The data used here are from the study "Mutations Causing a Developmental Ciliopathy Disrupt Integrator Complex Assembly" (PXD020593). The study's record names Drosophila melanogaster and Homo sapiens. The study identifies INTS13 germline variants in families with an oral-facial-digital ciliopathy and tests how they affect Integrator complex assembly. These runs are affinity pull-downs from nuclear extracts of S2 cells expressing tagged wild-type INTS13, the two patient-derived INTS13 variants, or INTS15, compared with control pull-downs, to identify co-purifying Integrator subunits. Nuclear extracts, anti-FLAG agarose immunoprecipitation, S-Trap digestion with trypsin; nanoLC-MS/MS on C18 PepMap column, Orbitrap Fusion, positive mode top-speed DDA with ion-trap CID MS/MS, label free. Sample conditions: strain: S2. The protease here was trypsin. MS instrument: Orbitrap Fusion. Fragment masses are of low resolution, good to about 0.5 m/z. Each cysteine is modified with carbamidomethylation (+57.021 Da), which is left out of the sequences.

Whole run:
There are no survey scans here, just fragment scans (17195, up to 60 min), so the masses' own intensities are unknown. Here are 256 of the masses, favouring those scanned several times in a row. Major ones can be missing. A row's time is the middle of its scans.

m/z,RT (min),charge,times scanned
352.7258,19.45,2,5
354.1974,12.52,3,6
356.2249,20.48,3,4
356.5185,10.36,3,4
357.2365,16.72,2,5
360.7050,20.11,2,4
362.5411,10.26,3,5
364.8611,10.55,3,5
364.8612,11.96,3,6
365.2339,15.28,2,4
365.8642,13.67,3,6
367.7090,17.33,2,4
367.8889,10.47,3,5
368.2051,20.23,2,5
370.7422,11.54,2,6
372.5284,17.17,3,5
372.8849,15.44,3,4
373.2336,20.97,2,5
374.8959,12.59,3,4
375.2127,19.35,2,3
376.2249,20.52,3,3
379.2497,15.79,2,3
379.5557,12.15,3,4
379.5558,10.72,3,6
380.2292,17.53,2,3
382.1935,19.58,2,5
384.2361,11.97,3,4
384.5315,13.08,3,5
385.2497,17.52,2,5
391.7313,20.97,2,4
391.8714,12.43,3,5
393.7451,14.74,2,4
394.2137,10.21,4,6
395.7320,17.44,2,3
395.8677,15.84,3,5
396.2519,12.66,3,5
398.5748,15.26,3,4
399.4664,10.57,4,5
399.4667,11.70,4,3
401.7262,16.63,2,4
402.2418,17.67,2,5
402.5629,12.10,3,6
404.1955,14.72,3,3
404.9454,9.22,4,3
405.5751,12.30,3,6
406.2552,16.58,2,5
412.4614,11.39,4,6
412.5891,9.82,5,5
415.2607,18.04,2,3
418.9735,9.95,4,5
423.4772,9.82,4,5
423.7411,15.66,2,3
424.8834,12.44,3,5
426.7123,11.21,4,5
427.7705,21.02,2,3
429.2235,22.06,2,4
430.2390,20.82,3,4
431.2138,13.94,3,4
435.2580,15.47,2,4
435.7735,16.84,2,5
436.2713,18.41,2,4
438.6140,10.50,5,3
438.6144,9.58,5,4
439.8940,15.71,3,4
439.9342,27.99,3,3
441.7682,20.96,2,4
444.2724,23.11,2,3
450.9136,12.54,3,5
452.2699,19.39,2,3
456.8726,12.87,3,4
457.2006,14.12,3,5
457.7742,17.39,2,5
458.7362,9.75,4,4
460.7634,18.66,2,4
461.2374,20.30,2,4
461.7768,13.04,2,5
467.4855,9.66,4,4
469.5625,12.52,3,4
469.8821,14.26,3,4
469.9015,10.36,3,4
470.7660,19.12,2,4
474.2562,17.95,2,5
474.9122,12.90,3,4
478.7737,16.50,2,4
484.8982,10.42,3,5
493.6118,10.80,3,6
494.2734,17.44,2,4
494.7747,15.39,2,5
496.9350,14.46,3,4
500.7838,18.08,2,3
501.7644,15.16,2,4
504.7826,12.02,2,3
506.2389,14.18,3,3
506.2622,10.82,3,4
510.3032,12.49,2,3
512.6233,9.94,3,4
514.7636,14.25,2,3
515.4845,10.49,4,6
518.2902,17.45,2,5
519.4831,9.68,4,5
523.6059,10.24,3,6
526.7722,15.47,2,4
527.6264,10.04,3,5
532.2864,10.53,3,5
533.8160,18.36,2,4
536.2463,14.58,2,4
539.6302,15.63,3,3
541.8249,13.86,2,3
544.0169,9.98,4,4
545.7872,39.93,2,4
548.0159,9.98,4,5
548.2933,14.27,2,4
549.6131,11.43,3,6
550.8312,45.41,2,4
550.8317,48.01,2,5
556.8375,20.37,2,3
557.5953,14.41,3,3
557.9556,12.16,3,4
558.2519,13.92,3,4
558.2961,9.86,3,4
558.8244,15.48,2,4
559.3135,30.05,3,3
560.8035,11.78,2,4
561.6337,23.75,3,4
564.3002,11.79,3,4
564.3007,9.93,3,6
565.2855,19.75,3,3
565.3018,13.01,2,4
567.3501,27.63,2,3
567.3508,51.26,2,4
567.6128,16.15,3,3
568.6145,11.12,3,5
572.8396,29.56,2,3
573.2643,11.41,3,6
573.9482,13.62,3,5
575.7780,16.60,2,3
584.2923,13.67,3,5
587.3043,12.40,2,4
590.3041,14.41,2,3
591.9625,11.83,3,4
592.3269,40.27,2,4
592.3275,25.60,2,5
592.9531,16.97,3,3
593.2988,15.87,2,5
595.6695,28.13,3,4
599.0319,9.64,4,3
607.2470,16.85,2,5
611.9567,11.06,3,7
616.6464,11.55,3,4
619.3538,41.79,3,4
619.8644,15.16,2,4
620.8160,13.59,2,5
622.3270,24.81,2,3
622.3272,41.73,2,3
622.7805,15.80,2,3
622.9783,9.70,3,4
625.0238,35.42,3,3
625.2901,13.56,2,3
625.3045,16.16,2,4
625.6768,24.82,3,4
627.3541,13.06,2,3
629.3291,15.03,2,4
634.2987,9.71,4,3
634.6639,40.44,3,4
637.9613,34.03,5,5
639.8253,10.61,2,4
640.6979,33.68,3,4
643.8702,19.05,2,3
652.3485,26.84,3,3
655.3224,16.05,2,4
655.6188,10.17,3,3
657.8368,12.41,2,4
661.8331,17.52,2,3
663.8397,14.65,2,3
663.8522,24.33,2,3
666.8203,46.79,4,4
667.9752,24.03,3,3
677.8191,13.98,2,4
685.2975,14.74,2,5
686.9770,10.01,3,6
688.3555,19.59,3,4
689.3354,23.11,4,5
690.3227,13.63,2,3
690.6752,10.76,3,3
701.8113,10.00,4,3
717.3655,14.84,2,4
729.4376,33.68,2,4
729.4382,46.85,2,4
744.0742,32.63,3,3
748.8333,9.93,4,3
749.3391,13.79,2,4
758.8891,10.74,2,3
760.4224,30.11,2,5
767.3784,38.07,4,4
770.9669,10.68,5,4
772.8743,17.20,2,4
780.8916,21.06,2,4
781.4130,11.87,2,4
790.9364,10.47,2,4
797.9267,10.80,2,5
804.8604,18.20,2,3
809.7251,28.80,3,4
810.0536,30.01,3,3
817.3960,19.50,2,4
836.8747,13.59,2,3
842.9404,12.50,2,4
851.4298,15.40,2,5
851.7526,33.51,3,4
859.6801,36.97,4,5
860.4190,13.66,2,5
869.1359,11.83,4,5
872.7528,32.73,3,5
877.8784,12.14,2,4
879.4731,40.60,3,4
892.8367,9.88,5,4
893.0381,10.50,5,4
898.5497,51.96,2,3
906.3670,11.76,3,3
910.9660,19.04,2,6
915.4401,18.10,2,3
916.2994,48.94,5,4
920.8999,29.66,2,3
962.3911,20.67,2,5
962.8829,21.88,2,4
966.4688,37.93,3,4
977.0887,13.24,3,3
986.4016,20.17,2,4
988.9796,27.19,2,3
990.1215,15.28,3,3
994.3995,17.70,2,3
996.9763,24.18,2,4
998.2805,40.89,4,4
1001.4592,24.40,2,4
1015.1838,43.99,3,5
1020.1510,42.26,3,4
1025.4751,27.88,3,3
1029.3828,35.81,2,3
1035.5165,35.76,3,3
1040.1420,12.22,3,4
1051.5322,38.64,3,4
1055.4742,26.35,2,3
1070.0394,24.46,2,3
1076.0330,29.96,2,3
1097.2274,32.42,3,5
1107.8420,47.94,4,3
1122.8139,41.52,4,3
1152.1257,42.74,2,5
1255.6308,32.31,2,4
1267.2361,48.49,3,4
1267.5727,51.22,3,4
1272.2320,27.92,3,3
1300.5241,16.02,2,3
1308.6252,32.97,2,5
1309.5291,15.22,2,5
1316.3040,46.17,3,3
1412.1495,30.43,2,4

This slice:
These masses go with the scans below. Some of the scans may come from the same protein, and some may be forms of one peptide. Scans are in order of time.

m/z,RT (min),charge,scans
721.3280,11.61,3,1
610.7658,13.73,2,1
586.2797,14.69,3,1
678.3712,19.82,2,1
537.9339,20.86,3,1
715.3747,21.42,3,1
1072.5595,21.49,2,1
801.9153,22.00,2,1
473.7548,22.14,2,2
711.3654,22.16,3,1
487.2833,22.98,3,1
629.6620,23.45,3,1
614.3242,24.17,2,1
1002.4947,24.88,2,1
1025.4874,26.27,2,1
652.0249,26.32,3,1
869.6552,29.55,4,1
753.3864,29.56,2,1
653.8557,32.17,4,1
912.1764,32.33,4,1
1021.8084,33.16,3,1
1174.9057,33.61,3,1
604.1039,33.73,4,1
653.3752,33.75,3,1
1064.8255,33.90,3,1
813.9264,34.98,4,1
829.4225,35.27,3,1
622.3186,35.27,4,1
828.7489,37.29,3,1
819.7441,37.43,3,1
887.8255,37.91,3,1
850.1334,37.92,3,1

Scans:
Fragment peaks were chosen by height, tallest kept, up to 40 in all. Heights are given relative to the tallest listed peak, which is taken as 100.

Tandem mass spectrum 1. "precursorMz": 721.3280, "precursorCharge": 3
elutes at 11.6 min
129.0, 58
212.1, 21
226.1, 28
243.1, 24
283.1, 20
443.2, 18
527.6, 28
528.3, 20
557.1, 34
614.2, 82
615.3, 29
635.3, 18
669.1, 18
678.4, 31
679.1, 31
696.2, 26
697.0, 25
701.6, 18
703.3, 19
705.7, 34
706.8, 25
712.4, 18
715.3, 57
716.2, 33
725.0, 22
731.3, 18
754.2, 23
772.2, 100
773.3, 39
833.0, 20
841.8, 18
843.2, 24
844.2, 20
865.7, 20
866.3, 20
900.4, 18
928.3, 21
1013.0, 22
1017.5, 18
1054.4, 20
Candidate peptides:
* NQGGGPGGAGPSGGGPGGAGTGGGGPGGR - 90%
Source protein: Insulator su(Hw) mRNA adaptor, isoform B (Isha, A8DYK5)
Labelled peaks: 226.1 is b2-NH3; 243.1 is b2; 283.1 is b3-NH3; 443.2 is y5; 527.6 is y14(2+); 557.1 is y7; 614.2 is y8; 615.3 is y8+i; 679.1 is b9-NH3; 696.2 is b9; 705.7 is y19(2+); 754.2 is y10-H2O; 772.2 is y10; 773.3 is y10+i; 843.2 is y11; 900.4 is y12; 928.3 is b26-H2O(2+); 1054.4 is y14

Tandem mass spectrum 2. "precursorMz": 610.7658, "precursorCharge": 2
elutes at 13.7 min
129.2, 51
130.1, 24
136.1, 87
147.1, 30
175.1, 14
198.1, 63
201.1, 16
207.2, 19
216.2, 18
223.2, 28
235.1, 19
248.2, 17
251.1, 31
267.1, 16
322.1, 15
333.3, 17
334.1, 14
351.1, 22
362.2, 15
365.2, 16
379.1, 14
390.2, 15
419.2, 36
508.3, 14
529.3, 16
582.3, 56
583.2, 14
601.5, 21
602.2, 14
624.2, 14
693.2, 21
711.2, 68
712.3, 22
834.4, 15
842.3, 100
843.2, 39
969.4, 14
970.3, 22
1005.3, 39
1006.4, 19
Candidate peptides:
* GSAYMEYGNTK - 99%
Source protein: FI01414p (Mtr3, Q9VW53)
Labelled peaks: 129.2 is y1-H2O; 136.1 is immonium Y; 147.1 is y1; 198.1 is b3-H2O; 216.2 is b3; 248.2 is y2; 351.1 is a4; 362.2 is y3; 379.1 is b4; 419.2 is y4; 582.3 is y5; 583.2 is y5+i; 711.2 is y6; 712.3 is y6+i; 842.3 is y7; 843.2 is y7+i; 1005.3 is y8; 1006.4 is y8+i

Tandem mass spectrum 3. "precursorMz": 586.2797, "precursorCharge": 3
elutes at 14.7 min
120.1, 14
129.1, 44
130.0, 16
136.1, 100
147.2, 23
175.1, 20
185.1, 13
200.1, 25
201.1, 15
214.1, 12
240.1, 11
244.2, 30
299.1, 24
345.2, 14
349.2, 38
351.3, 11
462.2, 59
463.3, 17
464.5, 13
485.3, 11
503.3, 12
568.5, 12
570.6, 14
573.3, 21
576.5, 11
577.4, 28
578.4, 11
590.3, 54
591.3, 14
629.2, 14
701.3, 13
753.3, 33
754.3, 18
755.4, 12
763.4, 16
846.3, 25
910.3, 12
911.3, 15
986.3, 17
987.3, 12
Candidate peptides:
* SQYHLSNSSYQISSR - 99%
Source protein: LD29420p (11723, Q9VQ77)
Labelled peaks: 136.1 is immonium Y; 175.1 is y1; 349.2 is y3; 462.2 is y4; 463.3 is y4+i; 573.3 is y5-NH3; 590.3 is y5; 591.3 is y5+i; 629.2 is b5; 753.3 is y6; 754.3 is y6+i; 986.3 is b9-H2O; 987.3 is b9-H2O+i

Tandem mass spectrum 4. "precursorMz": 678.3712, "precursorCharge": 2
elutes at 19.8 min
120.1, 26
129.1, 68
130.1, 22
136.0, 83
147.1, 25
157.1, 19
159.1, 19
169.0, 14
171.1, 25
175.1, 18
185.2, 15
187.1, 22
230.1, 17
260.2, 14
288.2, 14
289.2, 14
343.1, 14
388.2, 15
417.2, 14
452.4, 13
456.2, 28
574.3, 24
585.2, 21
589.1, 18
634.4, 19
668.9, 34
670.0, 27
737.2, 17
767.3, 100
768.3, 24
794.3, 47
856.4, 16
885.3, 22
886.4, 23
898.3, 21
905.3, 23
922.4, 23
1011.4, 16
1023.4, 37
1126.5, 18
Candidate peptides:
* KTDLMPTIPSPR - 99%
Source protein: Ensconsin, isoform K (ens, M9PE93)
Labelled peaks: 157.1 is y1-H2O; 175.1 is y1; 230.1 is b2; 456.2 is y4; 589.1 is b5; 668.9 is precursor-H2O(2+); 767.3 is y7; 768.3 is y7+i; 898.3 is y8; 1011.4 is y9; 1126.5 is y10

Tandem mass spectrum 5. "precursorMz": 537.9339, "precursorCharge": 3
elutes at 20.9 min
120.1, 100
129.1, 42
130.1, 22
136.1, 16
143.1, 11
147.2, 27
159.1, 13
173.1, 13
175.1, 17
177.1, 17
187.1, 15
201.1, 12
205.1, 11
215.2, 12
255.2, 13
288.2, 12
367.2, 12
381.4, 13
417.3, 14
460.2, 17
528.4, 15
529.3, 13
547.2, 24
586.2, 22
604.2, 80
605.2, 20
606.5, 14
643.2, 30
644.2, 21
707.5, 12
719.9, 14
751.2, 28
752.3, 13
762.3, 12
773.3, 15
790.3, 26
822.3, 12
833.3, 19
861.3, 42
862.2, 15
Candidate peptides:
* DRNSIGFAFGSSTPR - 99%
Source protein: Ensconsin, isoform K (ens, M9PE93)
Labelled peaks: 120.1 is immonium F; 175.1 is y1; 187.1 is y3(2+); 460.2 is y4; 547.2 is y5; 586.2 is b5; 604.2 is y6; 605.2 is y6+i; 643.2 is b6; 751.2 is y7; 752.3 is y7+i; 790.3 is b7; 822.3 is y8; 861.3 is b8; 862.2 is b8+i

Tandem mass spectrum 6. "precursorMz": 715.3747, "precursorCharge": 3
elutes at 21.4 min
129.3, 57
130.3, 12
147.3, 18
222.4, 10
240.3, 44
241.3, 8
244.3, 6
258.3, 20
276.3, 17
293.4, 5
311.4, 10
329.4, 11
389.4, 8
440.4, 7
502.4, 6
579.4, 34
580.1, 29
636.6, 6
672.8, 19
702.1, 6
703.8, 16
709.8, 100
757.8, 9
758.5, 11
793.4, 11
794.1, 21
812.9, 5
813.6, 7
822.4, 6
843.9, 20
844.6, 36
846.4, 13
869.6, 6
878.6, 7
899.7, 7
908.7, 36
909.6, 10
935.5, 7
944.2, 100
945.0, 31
Candidate peptides:
* EKAETALEDQRLEEIIEK - 99%
Source protein: FI01414p (Mtr3, Q9VW53)
Labelled peaks: 129.3 is y1-H2O; 147.3 is y1; 240.3 is b2-H2O; 258.3 is b2; 276.3 is y2; 311.4 is b3-H2O; 329.4 is b3; 389.4 is y3; 440.4 is b4-H2O; 502.4 is y4; 579.4 is y9(2+); 636.6 is b11(2+); 672.8 is y17(3+); 709.8 is precursor-H2O(3+); 757.8 is b13(2+); 793.4 is y13(2+); 822.4 is b14(2+); 843.9 is y14(2+); 869.6 is b15-H2O(2+); 878.6 is b15(2+); 899.7 is y15-H2O(2+); 908.7 is y15(2+); 944.2 is y16(2+)

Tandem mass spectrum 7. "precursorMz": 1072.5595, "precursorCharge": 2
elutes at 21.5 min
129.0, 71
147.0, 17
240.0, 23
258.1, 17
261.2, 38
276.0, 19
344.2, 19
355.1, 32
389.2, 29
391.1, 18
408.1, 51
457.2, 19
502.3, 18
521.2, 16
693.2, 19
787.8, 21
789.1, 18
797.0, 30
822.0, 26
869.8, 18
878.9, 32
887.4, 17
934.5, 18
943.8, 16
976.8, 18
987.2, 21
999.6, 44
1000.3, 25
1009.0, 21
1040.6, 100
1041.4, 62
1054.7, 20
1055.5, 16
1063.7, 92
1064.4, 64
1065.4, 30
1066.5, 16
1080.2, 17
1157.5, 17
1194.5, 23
Same neutral mass as scan 6, in a different charge state and at about the same time. Recurring here: scan 6's b2, b14(2+), y1, y2, y3, y4 and y16(2+).
Candidate peptides:
* EKAETALEDQRLEEIIEK - 90%
Source protein: FI01414p (Mtr3, Q9VW53)
Labelled peaks: 129.0 is y1-H2O; 147.0 is y1; 240.0 is b2-H2O; 258.1 is b2; 276.0 is y2; 389.2 is y3; 502.3 is y4; 822.0 is b14(2+); 943.8 is y16(2+); 987.2 is b9; 999.6 is b17(2+); 1063.7 is precursor-H2O(2+); 1064.4 is precursor-NH3(2+); 1157.5 is y9

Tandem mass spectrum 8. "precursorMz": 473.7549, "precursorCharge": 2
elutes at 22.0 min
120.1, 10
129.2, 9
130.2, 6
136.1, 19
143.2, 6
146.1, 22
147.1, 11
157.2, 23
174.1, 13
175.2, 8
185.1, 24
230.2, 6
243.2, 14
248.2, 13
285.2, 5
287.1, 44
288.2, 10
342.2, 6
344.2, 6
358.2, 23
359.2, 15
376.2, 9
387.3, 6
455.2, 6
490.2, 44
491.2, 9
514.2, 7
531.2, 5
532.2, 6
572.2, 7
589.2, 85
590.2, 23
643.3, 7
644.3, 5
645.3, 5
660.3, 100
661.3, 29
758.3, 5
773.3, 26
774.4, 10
Candidate peptides:
* [Acetyl]-MLAVNQTK - 99%
Source protein: FI01414p (Mtr3, Q9VW53)
Labelled peaks: 129.2 is y1-H2O; 146.1 is a1; 147.1 is y1; 174.1 is b1; 230.2 is y2-H2O; 248.2 is y2; 287.1 is b2; 358.2 is b3; 376.2 is y3; 387.3 is y7(2+); 490.2 is y4; 491.2 is y4+i; 572.2 is y5-NH3; 589.2 is y5; 590.2 is y5+i; 643.3 is y6-NH3; 660.3 is y6; 661.3 is y6+i; 773.3 is y7; 774.4 is y7+i

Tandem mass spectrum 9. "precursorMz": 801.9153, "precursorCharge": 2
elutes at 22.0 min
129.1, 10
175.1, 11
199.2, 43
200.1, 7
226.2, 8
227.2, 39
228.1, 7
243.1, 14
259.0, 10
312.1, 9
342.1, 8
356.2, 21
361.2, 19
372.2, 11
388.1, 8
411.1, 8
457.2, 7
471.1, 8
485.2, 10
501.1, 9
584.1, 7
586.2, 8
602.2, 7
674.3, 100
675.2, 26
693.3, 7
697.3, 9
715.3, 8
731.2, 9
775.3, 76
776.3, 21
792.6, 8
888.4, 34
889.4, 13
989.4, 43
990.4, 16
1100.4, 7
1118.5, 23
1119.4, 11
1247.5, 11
Candidate peptides:
* LLEEETLTPTDSVR - 99%
Source protein: RNA polymerase II-associated factor 1 homolog (atms, Q9VN55)
Labelled peaks: 175.1 is y1; 199.2 is a2; 227.2 is b2; 356.2 is b3; 361.2 is y3; 388.1 is y7(2+); 457.2 is a4; 485.2 is b4; 586.2 is a5; 674.3 is y6; 675.2 is y6+i; 697.3 is b6-H2O; 715.3 is b6; 775.3 is y7; 776.3 is y7+i; 888.4 is y8; 889.4 is y8+i; 989.4 is y9; 990.4 is y9+i; 1100.4 is y10-H2O; 1118.5 is y10; 1119.4 is y10+i; 1247.5 is y11

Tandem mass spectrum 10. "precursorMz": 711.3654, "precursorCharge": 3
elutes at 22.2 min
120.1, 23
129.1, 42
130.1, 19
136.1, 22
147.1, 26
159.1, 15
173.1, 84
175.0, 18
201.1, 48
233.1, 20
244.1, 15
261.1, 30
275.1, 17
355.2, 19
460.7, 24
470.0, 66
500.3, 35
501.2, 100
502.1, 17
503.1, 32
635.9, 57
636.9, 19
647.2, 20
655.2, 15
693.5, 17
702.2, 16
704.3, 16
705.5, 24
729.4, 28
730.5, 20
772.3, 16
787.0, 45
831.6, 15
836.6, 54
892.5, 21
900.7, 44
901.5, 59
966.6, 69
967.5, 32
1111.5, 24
Candidate peptides:
* SLMEVDLDESIKEAAPEKK - 99%
Source protein: Replication factor C subunit 1 (Gnf1, P35600)
Labelled peaks: 129.1 is y1-H2O; 147.1 is y1; 173.1 is a2; 201.1 is b2; 275.1 is y2; 501.2 is y4; 502.1 is y4+i; 647.2 is a6; 705.5 is precursor-H2O(3+); 729.4 is y13(2+); 772.3 is y7; 787.0 is y14(2+); 836.6 is y15(2+); 900.7 is y8; 901.5 is y16(2+); 966.6 is y17(2+)

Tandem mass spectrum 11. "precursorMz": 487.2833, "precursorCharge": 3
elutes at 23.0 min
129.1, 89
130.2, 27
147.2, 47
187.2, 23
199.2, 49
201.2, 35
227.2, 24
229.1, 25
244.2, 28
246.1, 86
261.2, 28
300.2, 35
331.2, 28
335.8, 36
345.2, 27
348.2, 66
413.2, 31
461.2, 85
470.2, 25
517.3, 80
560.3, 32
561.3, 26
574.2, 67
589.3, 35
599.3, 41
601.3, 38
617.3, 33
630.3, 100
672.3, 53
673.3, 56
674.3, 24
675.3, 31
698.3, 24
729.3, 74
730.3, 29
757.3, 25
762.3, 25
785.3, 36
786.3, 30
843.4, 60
Candidate peptides:
* LLKDEVSTLLSNK - 99%
Source protein: Replication factor C subunit 1 (Gnf1, P35600)
Labelled peaks: 129.1 is y1-H2O; 147.2 is y1; 199.2 is a2; 227.2 is b2; 244.2 is y2-NH3; 261.2 is y2; 300.2 is b5(2+); 331.2 is y3-NH3; 348.2 is y3; 461.2 is y4; 470.2 is b4; 574.2 is y5; 599.3 is b5; 617.3 is y11(2+); 675.3 is y6; 698.3 is b6; 762.3 is y7; 785.3 is b7

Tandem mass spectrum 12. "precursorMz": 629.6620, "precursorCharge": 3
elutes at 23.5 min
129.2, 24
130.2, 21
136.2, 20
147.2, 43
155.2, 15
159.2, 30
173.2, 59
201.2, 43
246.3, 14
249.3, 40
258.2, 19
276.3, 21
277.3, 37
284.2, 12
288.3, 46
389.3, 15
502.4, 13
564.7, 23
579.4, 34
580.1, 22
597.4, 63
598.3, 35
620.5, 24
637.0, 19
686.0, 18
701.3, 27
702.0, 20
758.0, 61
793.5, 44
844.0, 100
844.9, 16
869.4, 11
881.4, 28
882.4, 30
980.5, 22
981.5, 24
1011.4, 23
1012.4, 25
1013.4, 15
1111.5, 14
Relative to scan 6, the neutral mass is about 257.14 Da lighter. The peaks in common include that scan's y1, y2, y3, y4, y9(2+), y13(2+) and y14(2+).
Candidate peptides:
* AETALEDQRLEEIIEK - 99%
Source protein: FI01414p (Mtr3, Q9VW53)
Labelled peaks: 129.2 is y1-H2O; 147.2 is y1; 173.2 is a2; 201.2 is b2; 258.2 is y2-H2O; 276.3 is y2; 284.2 is b3-H2O; 389.3 is y3; 502.4 is y4; 564.7 is b10(2+); 579.4 is y9(2+); 597.4 is b6-H2O; 637.0 is y10(2+); 701.3 is y11(2+); 758.0 is y12(2+); 793.5 is y13(2+); 844.0 is y14(2+)

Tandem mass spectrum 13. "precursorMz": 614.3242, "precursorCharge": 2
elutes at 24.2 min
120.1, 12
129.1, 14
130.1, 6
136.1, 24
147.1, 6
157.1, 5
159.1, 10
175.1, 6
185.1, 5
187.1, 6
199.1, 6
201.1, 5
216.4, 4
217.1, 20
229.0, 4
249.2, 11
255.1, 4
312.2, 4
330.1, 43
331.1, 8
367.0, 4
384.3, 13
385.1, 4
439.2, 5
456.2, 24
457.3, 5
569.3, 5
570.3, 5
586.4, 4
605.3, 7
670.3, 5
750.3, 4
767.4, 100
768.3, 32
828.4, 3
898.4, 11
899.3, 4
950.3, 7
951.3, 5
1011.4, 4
Against scan 4, the neutral mass is about 128.09 Da lighter. Recurring here: scan 4's y1, y4, y7, y8 and y9.
Candidate peptides:
* TDLMPTIPSPR - 99%
Source protein: Ensconsin, isoform K (ens, M9PE93)
Labelled peaks: 157.1 is y1-H2O; 175.1 is y1; 199.1 is b2-H2O; 217.1 is b2; 255.1 is y2-NH3; 312.2 is b3-H2O; 330.1 is b3; 384.3 is y7(2+); 439.2 is y4-NH3; 456.2 is y4; 457.3 is y4+i; 569.3 is y5; 605.3 is precursor-H2O(2+); 670.3 is y6; 750.3 is y7-NH3; 767.4 is y7; 768.3 is y7+i; 898.4 is y8; 899.3 is y8+i; 1011.4 is y9

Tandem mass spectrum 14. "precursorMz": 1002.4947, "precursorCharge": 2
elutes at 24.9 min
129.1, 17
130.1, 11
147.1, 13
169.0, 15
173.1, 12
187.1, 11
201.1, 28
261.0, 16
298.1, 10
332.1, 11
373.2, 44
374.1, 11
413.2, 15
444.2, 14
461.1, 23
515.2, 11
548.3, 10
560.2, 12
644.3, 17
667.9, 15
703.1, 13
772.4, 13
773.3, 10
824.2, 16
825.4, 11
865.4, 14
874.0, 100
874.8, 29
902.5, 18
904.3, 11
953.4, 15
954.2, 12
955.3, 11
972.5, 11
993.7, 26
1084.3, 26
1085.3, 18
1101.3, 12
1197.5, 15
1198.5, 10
Compared with scan 10, the neutral mass is about 128.10 Da lighter. The peaks in common include that scan's b2 and y1. Moved by the same mass, divided by the ion's charge: that scan's y4 to 373.2 (y3 here), y7 to 644.3 (y6 here), y8 to 772.4 (y7 here), y17(2+) to 902.5 (y16(2+) here).
Candidate peptides:
* SLMEVDLDESIKEAAPEK - 99%
Source protein: Replication factor C subunit 1 (Gnf1, P35600)
Labelled peaks: 129.1 is y1-H2O; 147.1 is y1; 173.1 is a2; 201.1 is b2; 332.1 is b3; 373.2 is y3; 374.1 is y3+i; 444.2 is y4; 461.1 is b4; 515.2 is y5; 560.2 is b5; 644.3 is y6; 772.4 is y7; 902.5 is y16(2+); 972.5 is y9; 993.7 is precursor-H2O(2+)

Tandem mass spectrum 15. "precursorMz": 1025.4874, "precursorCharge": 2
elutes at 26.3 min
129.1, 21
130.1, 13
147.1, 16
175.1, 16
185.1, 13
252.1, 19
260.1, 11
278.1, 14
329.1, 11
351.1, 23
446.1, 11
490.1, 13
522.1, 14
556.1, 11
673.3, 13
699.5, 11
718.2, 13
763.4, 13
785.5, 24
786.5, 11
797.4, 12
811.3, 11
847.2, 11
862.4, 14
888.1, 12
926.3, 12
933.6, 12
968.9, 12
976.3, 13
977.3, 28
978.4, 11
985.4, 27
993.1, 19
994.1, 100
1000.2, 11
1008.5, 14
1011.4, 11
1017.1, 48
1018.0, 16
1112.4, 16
Candidate peptides:
* NYGFVHLDCVGDVQDAIK - 90%
Source protein: RNA-binding protein lark (lark, Q94901)
Labelled peaks: 129.1 is y1-H2O; 147.1 is y1; 260.1 is y2 or b2-H2O; 278.1 is b2; 446.1 is y4; 673.3 is y6; 718.2 is b6

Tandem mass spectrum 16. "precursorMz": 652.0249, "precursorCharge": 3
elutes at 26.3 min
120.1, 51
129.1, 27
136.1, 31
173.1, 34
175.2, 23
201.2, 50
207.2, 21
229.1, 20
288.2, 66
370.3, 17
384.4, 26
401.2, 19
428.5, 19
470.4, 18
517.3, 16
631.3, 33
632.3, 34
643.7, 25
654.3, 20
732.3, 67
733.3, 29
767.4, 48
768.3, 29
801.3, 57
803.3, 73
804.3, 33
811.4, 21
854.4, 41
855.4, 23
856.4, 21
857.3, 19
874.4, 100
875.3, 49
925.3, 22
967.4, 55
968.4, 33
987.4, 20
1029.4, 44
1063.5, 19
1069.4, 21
Candidate peptides:
* ISPAKVEEIIAATNNDIR - 99%
Source protein: Replication factor C subunit 1 (Gnf1, P35600)
Labelled peaks: 173.1 is a2; 175.2 is y1; 201.2 is b2; 288.2 is y2; 517.3 is y4; 631.3 is y5; 732.3 is y6; 733.3 is y6+i; 767.4 is b15-H2O(2+); 803.3 is y7; 804.3 is y7+i; 854.4 is b8; 855.4 is b8+i; 874.4 is y8; 875.3 is y8+i; 967.4 is b9; 968.4 is b9+i; 987.4 is y9

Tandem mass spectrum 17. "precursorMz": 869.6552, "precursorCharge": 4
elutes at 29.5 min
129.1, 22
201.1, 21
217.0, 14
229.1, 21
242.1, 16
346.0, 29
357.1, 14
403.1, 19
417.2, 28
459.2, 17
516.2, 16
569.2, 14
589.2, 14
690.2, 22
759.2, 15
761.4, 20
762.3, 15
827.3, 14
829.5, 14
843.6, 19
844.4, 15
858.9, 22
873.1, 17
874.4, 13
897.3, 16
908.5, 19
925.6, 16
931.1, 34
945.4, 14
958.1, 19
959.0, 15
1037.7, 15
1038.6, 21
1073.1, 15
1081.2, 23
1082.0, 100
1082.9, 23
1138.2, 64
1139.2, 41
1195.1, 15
Candidate peptides:
* GALDDDVTDADIISCVEFNHDGELLATGDKGGR - 99%
Source protein: Protein phosphatase PP2A 55 kDa regulatory subunit (tws, P36872)
Labelled peaks: 129.1 is b2; 242.1 is b3; 357.1 is b4; 417.2 is y4; 569.2 is b6-H2O; 589.2 is y6; 690.2 is y7; 761.4 is y8; 858.9 is y24(3+); 874.4 is y9; 897.3 is y25(3+); 908.5 is y17(2+); 931.1 is y26(3+); 958.1 is y18(2+); 1138.2 is y21(2+)

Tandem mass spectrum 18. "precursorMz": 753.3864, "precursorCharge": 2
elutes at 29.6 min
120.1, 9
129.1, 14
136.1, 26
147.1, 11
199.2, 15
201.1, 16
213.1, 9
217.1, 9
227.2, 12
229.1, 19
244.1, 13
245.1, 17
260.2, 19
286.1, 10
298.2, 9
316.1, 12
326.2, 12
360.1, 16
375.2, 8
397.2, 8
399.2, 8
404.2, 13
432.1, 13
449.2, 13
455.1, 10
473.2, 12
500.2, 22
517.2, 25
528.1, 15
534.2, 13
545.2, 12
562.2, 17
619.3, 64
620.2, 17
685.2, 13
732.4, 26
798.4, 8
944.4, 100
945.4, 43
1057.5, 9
Candidate peptides:
* YGNNLPDIPFDLK - 99%
Source protein: RNA polymerase II-associated factor 1 homolog (atms, Q9VN55)
Labelled peaks: 120.1 is immonium F; 129.1 is y1-H2O; 147.1 is y1; 260.2 is y2; 375.2 is y3; 432.1 is b4-NH3; 449.2 is b4; 534.2 is a5; 545.2 is b5-NH3; 562.2 is b5; 619.3 is y5; 620.2 is y5+i; 732.4 is y6; 944.4 is y8; 945.4 is y8+i; 1057.5 is y9

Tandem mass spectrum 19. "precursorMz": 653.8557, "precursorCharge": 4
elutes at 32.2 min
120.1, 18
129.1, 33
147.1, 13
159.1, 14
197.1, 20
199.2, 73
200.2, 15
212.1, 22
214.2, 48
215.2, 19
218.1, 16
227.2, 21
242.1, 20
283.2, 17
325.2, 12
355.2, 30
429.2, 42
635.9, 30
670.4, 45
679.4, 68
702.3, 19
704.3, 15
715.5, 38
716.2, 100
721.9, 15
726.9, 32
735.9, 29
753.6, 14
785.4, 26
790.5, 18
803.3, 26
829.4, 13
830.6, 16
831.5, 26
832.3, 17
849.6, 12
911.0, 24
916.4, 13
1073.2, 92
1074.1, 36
Candidate peptides:
* LIQIPNICPFKDDILKEVEEAK - 90%
Source protein: Guanine nucleotide-binding protein-like 3 homolog (Ns1, Q8MT06)
Labelled peaks: 120.1 is immonium F; 129.1 is y1-H2O; 147.1 is y1; 199.2 is a2; 218.1 is y2; 227.2 is b2; 355.2 is b3; 635.9 is y11-H2O(2+); 679.4 is b6; 704.3 is y6; 716.2 is y18(3+); 753.6 is y19(3+); 911.0 is y15(2+); 1073.2 is y18(2+)

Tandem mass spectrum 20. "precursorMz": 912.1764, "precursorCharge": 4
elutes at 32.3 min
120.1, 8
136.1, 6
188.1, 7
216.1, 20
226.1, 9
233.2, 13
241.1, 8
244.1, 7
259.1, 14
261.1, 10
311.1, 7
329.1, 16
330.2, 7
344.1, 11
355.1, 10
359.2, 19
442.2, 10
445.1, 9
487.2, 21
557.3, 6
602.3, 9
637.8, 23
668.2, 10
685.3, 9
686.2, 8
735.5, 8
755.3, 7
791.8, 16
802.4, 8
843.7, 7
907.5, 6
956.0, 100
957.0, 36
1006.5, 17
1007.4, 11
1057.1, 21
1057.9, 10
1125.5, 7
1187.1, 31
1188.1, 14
Candidate peptides:
* NTLLDGASIEEEPYTTPQESEDFFESLDKPSR picked at isotope +1 - 99%
Source protein: FI01414p (Mtr3, Q9VW53)
Labelled peaks: 120.1 is immonium F; 136.1 is immonium Y; 188.1 is a2; 216.1 is b2; 311.1 is b3-H2O; 329.1 is b3; 359.2 is y3; 442.2 is b4; 487.2 is y4; 557.3 is b5; 602.3 is y5; 637.8 is y16(3+); 668.2 is b7-NH3; 685.3 is b7; 735.5 is y12(2+); 755.3 is b8-NH3; 791.8 is y20(3+); 802.4 is y7; 843.7 is y14(2+); 956.0 is y16(2+); 1006.5 is y17(2+); 1057.1 is y18(2+); 1125.5 is b11-H2O; 1187.1 is y20(2+)

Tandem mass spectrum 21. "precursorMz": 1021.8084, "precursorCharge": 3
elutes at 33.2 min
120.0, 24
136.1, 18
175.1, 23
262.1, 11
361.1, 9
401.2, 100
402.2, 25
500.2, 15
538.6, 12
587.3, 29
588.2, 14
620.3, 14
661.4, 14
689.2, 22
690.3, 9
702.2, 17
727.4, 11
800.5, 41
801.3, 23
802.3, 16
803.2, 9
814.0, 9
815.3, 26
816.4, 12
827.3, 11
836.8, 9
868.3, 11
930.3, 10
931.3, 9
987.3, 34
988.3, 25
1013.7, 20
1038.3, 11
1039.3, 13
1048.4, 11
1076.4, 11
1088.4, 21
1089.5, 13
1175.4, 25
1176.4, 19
Candidate peptides:
* RMNMGVLNCYVNFAAFSTGDLDSVPER - 99%
Source protein: FI01414p (Mtr3, Q9VW53)
Labelled peaks: 120.0 is immonium F; 136.1 is immonium Y; 175.1 is y1; 401.2 is y3; 500.2 is y4; 538.6 is b9(2+); 587.3 is y5; 588.2 is y5+i; 620.3 is b10(2+); 689.2 is b6; 690.3 is b6+i; 702.2 is y6; 800.5 is b13(2+); 815.3 is y7; 816.4 is y7+i; 827.3 is b14-NH3(2+) or b14-H2O(2+); 930.3 is y8; 987.3 is y9; 1039.3 is b18(2+); 1048.4 is a9; 1076.4 is b9; 1088.4 is y10; 1089.5 is y10+i; 1175.4 is y11; 1176.4 is y11+i

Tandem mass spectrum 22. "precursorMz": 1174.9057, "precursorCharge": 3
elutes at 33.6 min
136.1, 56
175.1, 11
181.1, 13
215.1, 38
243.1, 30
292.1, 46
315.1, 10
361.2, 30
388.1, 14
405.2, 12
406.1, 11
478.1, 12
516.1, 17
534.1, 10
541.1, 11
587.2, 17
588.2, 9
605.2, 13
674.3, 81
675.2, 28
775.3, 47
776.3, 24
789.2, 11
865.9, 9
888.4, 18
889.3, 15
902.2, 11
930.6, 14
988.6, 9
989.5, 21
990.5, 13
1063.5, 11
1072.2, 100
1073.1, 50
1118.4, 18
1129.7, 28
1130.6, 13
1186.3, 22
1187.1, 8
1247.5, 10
Compared with scan 9, this peptide measures about 1919.88 Da heavier. The peaks in common include scan 9's y1, y3, y6, y7, y8, y9 and y10.
Candidate peptides:
* ELYQADSMTLLDPADEKLLEEETLTPTDSVR - 99%
Source protein: RNA polymerase II-associated factor 1 homolog (atms, Q9VN55)
Labelled peaks: 136.1 is immonium Y; 175.1 is y1; 181.1 is y3(2+); 215.1 is a2; 243.1 is b2; 361.2 is y3; 388.1 is b3-H2O or y7(2+); 516.1 is b4-H2O; 534.1 is b4; 587.2 is b5-H2O; 605.2 is b5; 674.3 is y6; 675.2 is y6+i; 775.3 is y7; 776.3 is y7+i; 789.2 is b7-H2O; 865.9 is y15(2+); 888.4 is y8; 930.6 is y16(2+); 989.5 is y9; 990.5 is y9+i; 1063.5 is y19-NH3(2+) or y19-H2O(2+); 1072.2 is y19(2+); 1118.4 is y10; 1129.7 is y20(2+) or b20-H2O(2+); 1186.3 is y21(2+); 1247.5 is y11 or b11-H2O

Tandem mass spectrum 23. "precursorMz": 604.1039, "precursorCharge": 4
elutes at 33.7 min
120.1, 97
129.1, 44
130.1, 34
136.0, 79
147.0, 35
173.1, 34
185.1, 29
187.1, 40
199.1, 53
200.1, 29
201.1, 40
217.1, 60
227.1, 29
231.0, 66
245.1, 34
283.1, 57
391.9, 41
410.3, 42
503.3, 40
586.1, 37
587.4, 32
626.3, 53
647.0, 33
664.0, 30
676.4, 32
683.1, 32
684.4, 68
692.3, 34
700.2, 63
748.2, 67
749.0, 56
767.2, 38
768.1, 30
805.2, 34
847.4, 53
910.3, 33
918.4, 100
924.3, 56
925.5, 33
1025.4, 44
Candidate peptides:
* LSVRLDYAPFLLDNIVRPLAK - 99%
Source protein: Replication factor C subunit 1 (Gnf1, P35600)
Labelled peaks: 120.1 is immonium F; 129.1 is y1-H2O; 136.0 is immonium Y; 147.0 is y1; 173.1 is a2; 201.1 is b2; 626.3 is y11(2+); 684.4 is b6; 700.2 is y12(2+); 847.4 is b7; 918.4 is b8; 1025.4 is y9

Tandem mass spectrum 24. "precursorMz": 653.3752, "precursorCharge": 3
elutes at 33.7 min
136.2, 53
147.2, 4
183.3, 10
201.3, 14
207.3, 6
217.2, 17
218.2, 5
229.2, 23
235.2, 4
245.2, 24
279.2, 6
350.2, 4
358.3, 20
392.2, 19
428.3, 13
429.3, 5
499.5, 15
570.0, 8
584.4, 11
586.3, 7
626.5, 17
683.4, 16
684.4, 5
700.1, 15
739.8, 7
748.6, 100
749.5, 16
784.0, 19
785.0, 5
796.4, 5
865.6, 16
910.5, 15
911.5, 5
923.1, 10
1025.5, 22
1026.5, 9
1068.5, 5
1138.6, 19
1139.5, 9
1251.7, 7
Against scan 23, the neutral mass is about 455.28 Da lighter. Recurring here: that scan's y1, y9, y11(2+) and y12(2+). Shifted by that mass: that scan's b6 to 229.2 (b2 here), b7 to 392.2 (b3 here).
Candidate peptides:
* LDYAPFLLDNIVRPLAK - 99%
Source protein: Replication factor C subunit 1 (Gnf1, P35600)
Labelled peaks: 136.2 is immonium Y; 147.2 is y1; 201.3 is a2 or y2-NH3; 229.2 is b2; 392.2 is b3; 428.3 is y4; 429.3 is y4+i; 499.5 is y13(3+); 570.0 is y10(2+); 584.4 is y5; 626.5 is y11(2+); 683.4 is y6; 684.4 is y6+i; 700.1 is y12(2+); 748.6 is y13(2+); 784.0 is y14(2+); 796.4 is y7; 865.6 is y15(2+); 910.5 is y8; 911.5 is y8+i; 923.1 is y16(2+); 1025.5 is y9; 1026.5 is y9+i; 1138.6 is y10; 1139.5 is y10+i; 1251.7 is y11

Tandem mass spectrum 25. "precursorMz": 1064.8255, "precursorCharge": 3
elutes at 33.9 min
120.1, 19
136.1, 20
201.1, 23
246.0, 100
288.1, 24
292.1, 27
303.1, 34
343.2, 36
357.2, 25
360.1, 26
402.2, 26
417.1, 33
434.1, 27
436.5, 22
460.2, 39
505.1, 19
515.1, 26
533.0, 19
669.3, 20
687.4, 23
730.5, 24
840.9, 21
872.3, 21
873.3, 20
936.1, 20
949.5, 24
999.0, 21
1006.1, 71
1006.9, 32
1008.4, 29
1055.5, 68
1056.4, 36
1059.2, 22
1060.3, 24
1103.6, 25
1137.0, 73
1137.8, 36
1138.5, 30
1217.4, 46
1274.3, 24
Candidate peptides:
* MNMGVLNCYVNFAAFSTGDLDSVPERER - 90%
Source protein: FI01414p (Mtr3, Q9VW53)
Labelled peaks: 120.1 is immonium F; 136.1 is immonium Y; 246.0 is b2; 360.1 is b3-NH3; 417.1 is b4-NH3; 434.1 is b4; 460.2 is y3; 505.1 is a5; 515.1 is b5-H2O; 533.0 is b5; 669.3 is y5-NH3; 687.4 is y12(2+); 872.3 is y7; 1006.1 is y18(2+); 1055.5 is y19(2+); 1059.2 is precursor-H2O(3+); 1103.6 is b20(2+); 1137.0 is y20(2+); 1217.4 is y21(2+); 1274.3 is y22(2+)

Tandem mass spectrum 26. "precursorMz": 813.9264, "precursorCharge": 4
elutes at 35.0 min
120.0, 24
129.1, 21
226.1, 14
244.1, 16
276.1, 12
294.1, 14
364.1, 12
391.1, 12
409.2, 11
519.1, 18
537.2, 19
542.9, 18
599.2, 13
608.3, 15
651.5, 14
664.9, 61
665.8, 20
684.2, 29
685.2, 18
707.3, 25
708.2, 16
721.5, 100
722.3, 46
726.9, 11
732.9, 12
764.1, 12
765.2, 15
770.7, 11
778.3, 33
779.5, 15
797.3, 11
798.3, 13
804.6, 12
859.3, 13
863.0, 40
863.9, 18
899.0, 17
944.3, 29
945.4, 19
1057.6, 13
Candidate peptides:
* ILHTAWHPEENIIAVAATNNLFIFQDKF - 99%
Source protein: Protein phosphatase PP2A 55 kDa regulatory subunit (tws, P36872)
Labelled peaks: 120.0 is immonium F; 276.1 is y2-H2O; 294.1 is y2; 364.1 is b3; 391.1 is y3-H2O; 409.2 is y3; 537.2 is y4; 664.9 is b11(2+); 684.2 is y5; 721.5 is b12(2+); 732.9 is b20(3+); 778.3 is b13(2+); 797.3 is y6; 859.3 is b7; 863.0 is b15(2+); 944.3 is y7; 945.4 is y7+i; 1057.6 is y8

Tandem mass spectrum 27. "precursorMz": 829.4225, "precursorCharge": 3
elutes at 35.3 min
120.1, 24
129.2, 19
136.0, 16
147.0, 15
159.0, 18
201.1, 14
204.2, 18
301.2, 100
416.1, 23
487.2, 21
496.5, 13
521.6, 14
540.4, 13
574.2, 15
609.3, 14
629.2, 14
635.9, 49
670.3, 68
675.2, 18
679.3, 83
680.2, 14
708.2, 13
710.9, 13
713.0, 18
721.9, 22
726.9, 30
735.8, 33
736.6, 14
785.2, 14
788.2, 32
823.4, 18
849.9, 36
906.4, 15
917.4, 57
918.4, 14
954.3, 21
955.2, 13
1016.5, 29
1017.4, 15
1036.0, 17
Candidate peptides:
* DYHLLREDLDSLVELTSWPGK - 99%
Source protein: Replication factor C subunit 1 (Gnf1, P35600)
Labelled peaks: 136.0 is immonium Y; 147.0 is y1; 159.0 is immonium W; 204.2 is y2; 301.2 is y3; 416.1 is b3; 487.2 is y4; 521.6 is b8(2+); 574.2 is y5; 609.3 is y11(2+); 635.9 is b10(2+); 670.3 is b11-H2O(2+); 675.2 is y6; 679.3 is b11(2+); 726.9 is b12-H2O(2+); 735.8 is b12(2+); 785.2 is b13(2+) or y20-H2O(3+); 788.2 is y7; 823.4 is precursor-H2O(3+); 849.9 is b14(2+); 906.4 is b15(2+); 917.4 is y8; 918.4 is y8+i; 1016.5 is y9; 1017.4 is y9+i; 1036.0 is y18(2+)

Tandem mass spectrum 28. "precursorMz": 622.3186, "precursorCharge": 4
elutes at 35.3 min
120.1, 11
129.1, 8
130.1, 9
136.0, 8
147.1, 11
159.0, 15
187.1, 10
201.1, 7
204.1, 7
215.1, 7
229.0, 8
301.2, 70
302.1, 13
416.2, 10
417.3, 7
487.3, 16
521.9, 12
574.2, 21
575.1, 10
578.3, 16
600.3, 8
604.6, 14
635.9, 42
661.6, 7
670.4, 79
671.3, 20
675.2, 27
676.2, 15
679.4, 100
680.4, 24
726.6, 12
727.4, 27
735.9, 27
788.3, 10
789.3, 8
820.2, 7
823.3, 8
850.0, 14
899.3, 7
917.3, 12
The same neutral mass as scan 27, in a different charge state and at about the same time. Shared peaks include scan 27's y1, y2, y3, y4, y5, y6, y7 and y8.
Candidate peptides:
* DYHLLREDLDSLVELTSWPGK - 99%
Source protein: Replication factor C subunit 1 (Gnf1, P35600)
Labelled peaks: 129.1 is y1-H2O; 130.1 is y1-NH3; 136.0 is immonium Y; 147.1 is y1; 159.0 is immonium W; 187.1 is y2-NH3; 204.1 is y2; 301.2 is y3; 416.2 is b3; 487.3 is y4; 521.9 is b8(2+); 574.2 is y5; 575.1 is y5+i; 578.3 is b9(2+); 635.9 is b10(2+); 670.4 is b11-H2O(2+); 675.2 is y6; 676.2 is y6+i; 679.4 is b11(2+); 735.9 is b12(2+); 788.3 is y7; 850.0 is b14(2+); 917.3 is y8

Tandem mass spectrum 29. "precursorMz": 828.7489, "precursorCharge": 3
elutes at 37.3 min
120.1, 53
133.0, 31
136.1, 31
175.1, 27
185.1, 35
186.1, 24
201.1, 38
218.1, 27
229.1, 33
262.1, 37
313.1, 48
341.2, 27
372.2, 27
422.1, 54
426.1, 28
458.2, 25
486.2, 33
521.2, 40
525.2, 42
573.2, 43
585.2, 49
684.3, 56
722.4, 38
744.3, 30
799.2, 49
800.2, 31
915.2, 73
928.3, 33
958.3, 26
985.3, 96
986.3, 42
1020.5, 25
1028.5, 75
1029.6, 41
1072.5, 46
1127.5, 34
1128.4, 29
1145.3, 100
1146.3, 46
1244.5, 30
Candidate peptides:
* LAQLVGEGFLVIVCGEDYVCSR - 99%
Source protein: LD15904p (pzg, Q9VP57)
Labelled peaks: 120.1 is immonium F; 136.1 is immonium Y; 175.1 is y1; 185.1 is b2; 262.1 is y2; 313.1 is b3; 422.1 is y3; 426.1 is b4; 458.2 is b9(2+); 521.2 is y4; 525.2 is b5; 573.2 is y9(2+); 684.3 is y5; 799.2 is y6; 800.2 is y6+i; 928.3 is y7; 985.3 is y8; 986.3 is y8+i; 1028.5 is b10; 1029.6 is b10+i; 1145.3 is y9; 1146.3 is y9+i; 1244.5 is y10

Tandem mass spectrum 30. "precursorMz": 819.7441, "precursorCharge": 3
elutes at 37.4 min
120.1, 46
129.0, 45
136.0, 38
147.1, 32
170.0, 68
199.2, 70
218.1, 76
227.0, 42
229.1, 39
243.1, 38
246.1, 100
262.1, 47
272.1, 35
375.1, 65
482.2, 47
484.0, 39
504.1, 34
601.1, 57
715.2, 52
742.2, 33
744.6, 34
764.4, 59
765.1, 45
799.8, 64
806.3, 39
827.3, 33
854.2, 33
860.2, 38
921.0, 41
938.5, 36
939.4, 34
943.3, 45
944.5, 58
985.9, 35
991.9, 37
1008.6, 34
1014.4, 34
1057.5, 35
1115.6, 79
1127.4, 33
Candidate peptides:
* NMEIEEIAVTTVLAHMANIDSR - 99%
Source protein: RNA-directed DNA polymerase (polyprotein, Q24310)
Labelled peaks: 218.1 is a2; 246.1 is b2; 262.1 is y2; 375.1 is b3; 715.2 is y13(2+); 764.4 is y14(2+); 799.8 is y15(2+); 806.3 is y7; 921.0 is y17(2+); 943.3 is y8; 985.9 is y18(2+); 1014.4 is y9; 1127.4 is y10

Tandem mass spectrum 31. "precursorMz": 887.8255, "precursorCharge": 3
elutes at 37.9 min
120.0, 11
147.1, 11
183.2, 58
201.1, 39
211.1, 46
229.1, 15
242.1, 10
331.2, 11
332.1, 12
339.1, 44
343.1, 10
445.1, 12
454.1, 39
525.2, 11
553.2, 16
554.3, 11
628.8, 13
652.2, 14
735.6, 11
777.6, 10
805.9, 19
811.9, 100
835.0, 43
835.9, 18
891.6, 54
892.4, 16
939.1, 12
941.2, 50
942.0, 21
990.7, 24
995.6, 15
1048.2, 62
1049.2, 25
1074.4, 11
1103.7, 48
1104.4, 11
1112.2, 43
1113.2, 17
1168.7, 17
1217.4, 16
Candidate peptides:
* EVPLQDVVIN[Deamidated]GHPNFIPYALLALK - 85%
* EVPLQDVVINGHPN[Deamidated]FIPYALLALK - 10%
The fragments leave the site open.
Source protein: Probable aminoacyl tRNA synthase complex-interacting multifunctional protein 2 (AIMP2, Q9VUR3)
Labelled peaks under the best match: 120.0 is immonium F; 147.1 is y1; 201.1 is a2; 211.1 is b2-H2O; 229.1 is b2; 242.1 is y2-H2O; 331.2 is y3; 445.1 is y8(2+); 652.2 is b12(2+); 777.6 is y14(2+); 811.9 is y22(3+); 835.0 is y15(2+); 891.6 is y16(2+); 941.2 is y17(2+); 990.7 is y18(2+); 1048.2 is y19(2+); 1112.2 is y20(2+); 1168.7 is y21(2+); 1217.4 is y22(2+)

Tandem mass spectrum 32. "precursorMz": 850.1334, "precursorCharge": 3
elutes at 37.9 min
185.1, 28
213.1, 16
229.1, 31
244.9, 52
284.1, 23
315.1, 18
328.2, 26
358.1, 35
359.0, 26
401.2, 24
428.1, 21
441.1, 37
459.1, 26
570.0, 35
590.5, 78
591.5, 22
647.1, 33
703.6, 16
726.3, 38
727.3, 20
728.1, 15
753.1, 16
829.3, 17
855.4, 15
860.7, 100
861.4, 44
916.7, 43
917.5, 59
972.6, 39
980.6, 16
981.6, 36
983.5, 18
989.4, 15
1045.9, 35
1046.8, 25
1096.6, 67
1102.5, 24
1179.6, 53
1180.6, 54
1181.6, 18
Candidate peptides:
* [Acetyl]-ADETEQLSQVILPVKEPLDLIR - 99%
Source protein: U6 snRNA-associated Sm-like protein LSm3 (LSm3, Q8IGW7)
Labelled peaks: 229.1 is b2; 315.1 is y5(2+); 358.1 is b3; 401.2 is y3; 459.1 is b4; 590.5 is y10(2+); 647.1 is y11(2+); 703.6 is y12(2+); 726.3 is y6; 727.3 is y6+i; 753.1 is y13(2+); 829.3 is b7; 855.4 is y7; 860.7 is y15(2+); 917.5 is y16(2+); 983.5 is y8; 1045.9 is y18(2+); 1096.6 is y19(2+); 1179.6 is y10

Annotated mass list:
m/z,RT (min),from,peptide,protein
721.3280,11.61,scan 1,NQGGGPGGAGPSGGGPGGAGTGGGGPGGR,Isha
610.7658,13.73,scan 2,GSAYMEYGNTK,Mtr3
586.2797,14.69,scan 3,SQYHLSNSSYQISSR,LD29420p (Q9VQ77)
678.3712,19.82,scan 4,KTDLMPTIPSPR,ens
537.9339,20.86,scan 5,DRNSIGFAFGSSTPR,ens
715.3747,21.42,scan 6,EKAETALEDQRLEEIIEK,Mtr3
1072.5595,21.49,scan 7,EKAETALEDQRLEEIIEK,Mtr3
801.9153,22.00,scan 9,LLEEETLTPTDSVR,atms
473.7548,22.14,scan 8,[Acetyl]-MLAVNQTK,Mtr3
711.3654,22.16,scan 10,SLMEVDLDESIKEAAPEKK,Gnf1
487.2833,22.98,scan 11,LLKDEVSTLLSNK,Gnf1
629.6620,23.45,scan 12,AETALEDQRLEEIIEK,Mtr3
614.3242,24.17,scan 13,TDLMPTIPSPR,ens
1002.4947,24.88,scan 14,SLMEVDLDESIKEAAPEK,Gnf1
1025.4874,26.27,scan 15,NYGFVHLDCVGDVQDAIK,lark
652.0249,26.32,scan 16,ISPAKVEEIIAATNNDIR,Gnf1
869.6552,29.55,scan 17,GALDDDVTDADIISCVEFNHDGELLATGDKGGR,tws
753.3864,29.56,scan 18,YGNNLPDIPFDLK,atms
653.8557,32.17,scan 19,LIQIPNICPFKDDILKEVEEAK,Ns1
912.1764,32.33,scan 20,NTLLDGASIEEEPYTTPQESEDFFESLDKPSR picked at isotope +1,Mtr3
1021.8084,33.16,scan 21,RMNMGVLNCYVNFAAFSTGDLDSVPER,Mtr3
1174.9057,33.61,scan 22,ELYQADSMTLLDPADEKLLEEETLTPTDSVR,atms
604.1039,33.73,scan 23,LSVRLDYAPFLLDNIVRPLAK,Gnf1
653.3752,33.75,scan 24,LDYAPFLLDNIVRPLAK,Gnf1
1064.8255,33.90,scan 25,MNMGVLNCYVNFAAFSTGDLDSVPERER,Mtr3
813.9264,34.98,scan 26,ILHTAWHPEENIIAVAATNNLFIFQDKF,tws
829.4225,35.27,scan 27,DYHLLREDLDSLVELTSWPGK,Gnf1
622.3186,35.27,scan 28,DYHLLREDLDSLVELTSWPGK,Gnf1
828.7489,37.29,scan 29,LAQLVGEGFLVIVCGEDYVCSR,pzg
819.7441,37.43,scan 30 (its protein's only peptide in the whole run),NMEIEEIAVTTVLAHMANIDSR,polyprotein (rests on one peptide)
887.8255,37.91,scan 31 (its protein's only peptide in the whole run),EVPLQDVVIN[Deamidated]GHPNFIPYALLALK (site uncertain),AIMP2 (rests on one peptide)
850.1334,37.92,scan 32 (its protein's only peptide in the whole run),[Acetyl]-ADETEQLSQVILPVKEPLDLIR,LSm3 (rests on one peptide)

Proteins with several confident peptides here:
- Scans 2, 6, 7, 8, 12, 20, 21 and 25: 7 peptides of FI01414p (Mtr3, Q9VW53). These scans cover residues 1-40, 62-72, 90-118 and 286-303 of its 326 residues.
- Scans 4, 5 and 13: 3 peptides of Ensconsin, isoform K (ens, M9PE93). These scans cover residues 129-143 and 220-231 of its 1015 residues.
- Scans 9, 18 and 22: 3 peptides of RNA polymerase II-associated factor 1 homolog (atms, Q9VN55). These scans cover residues 34-46 and 89-119 of its 538 residues.
- Scans 10, 11, 14, 16, 23, 24, 27 and 28: 7 peptides of Replication factor C subunit 1 (Gnf1, P35600). These scans cover residues 128-146, 521-533, 630-647, 819-839 and 854-874 of its 986 residues.
- Scans 17 and 26: 2 peptides of Protein phosphatase PP2A 55 kDa regulatory subunit (tws, P36872). These scans cover residues 72-104 and 472-499 of its 499 residues.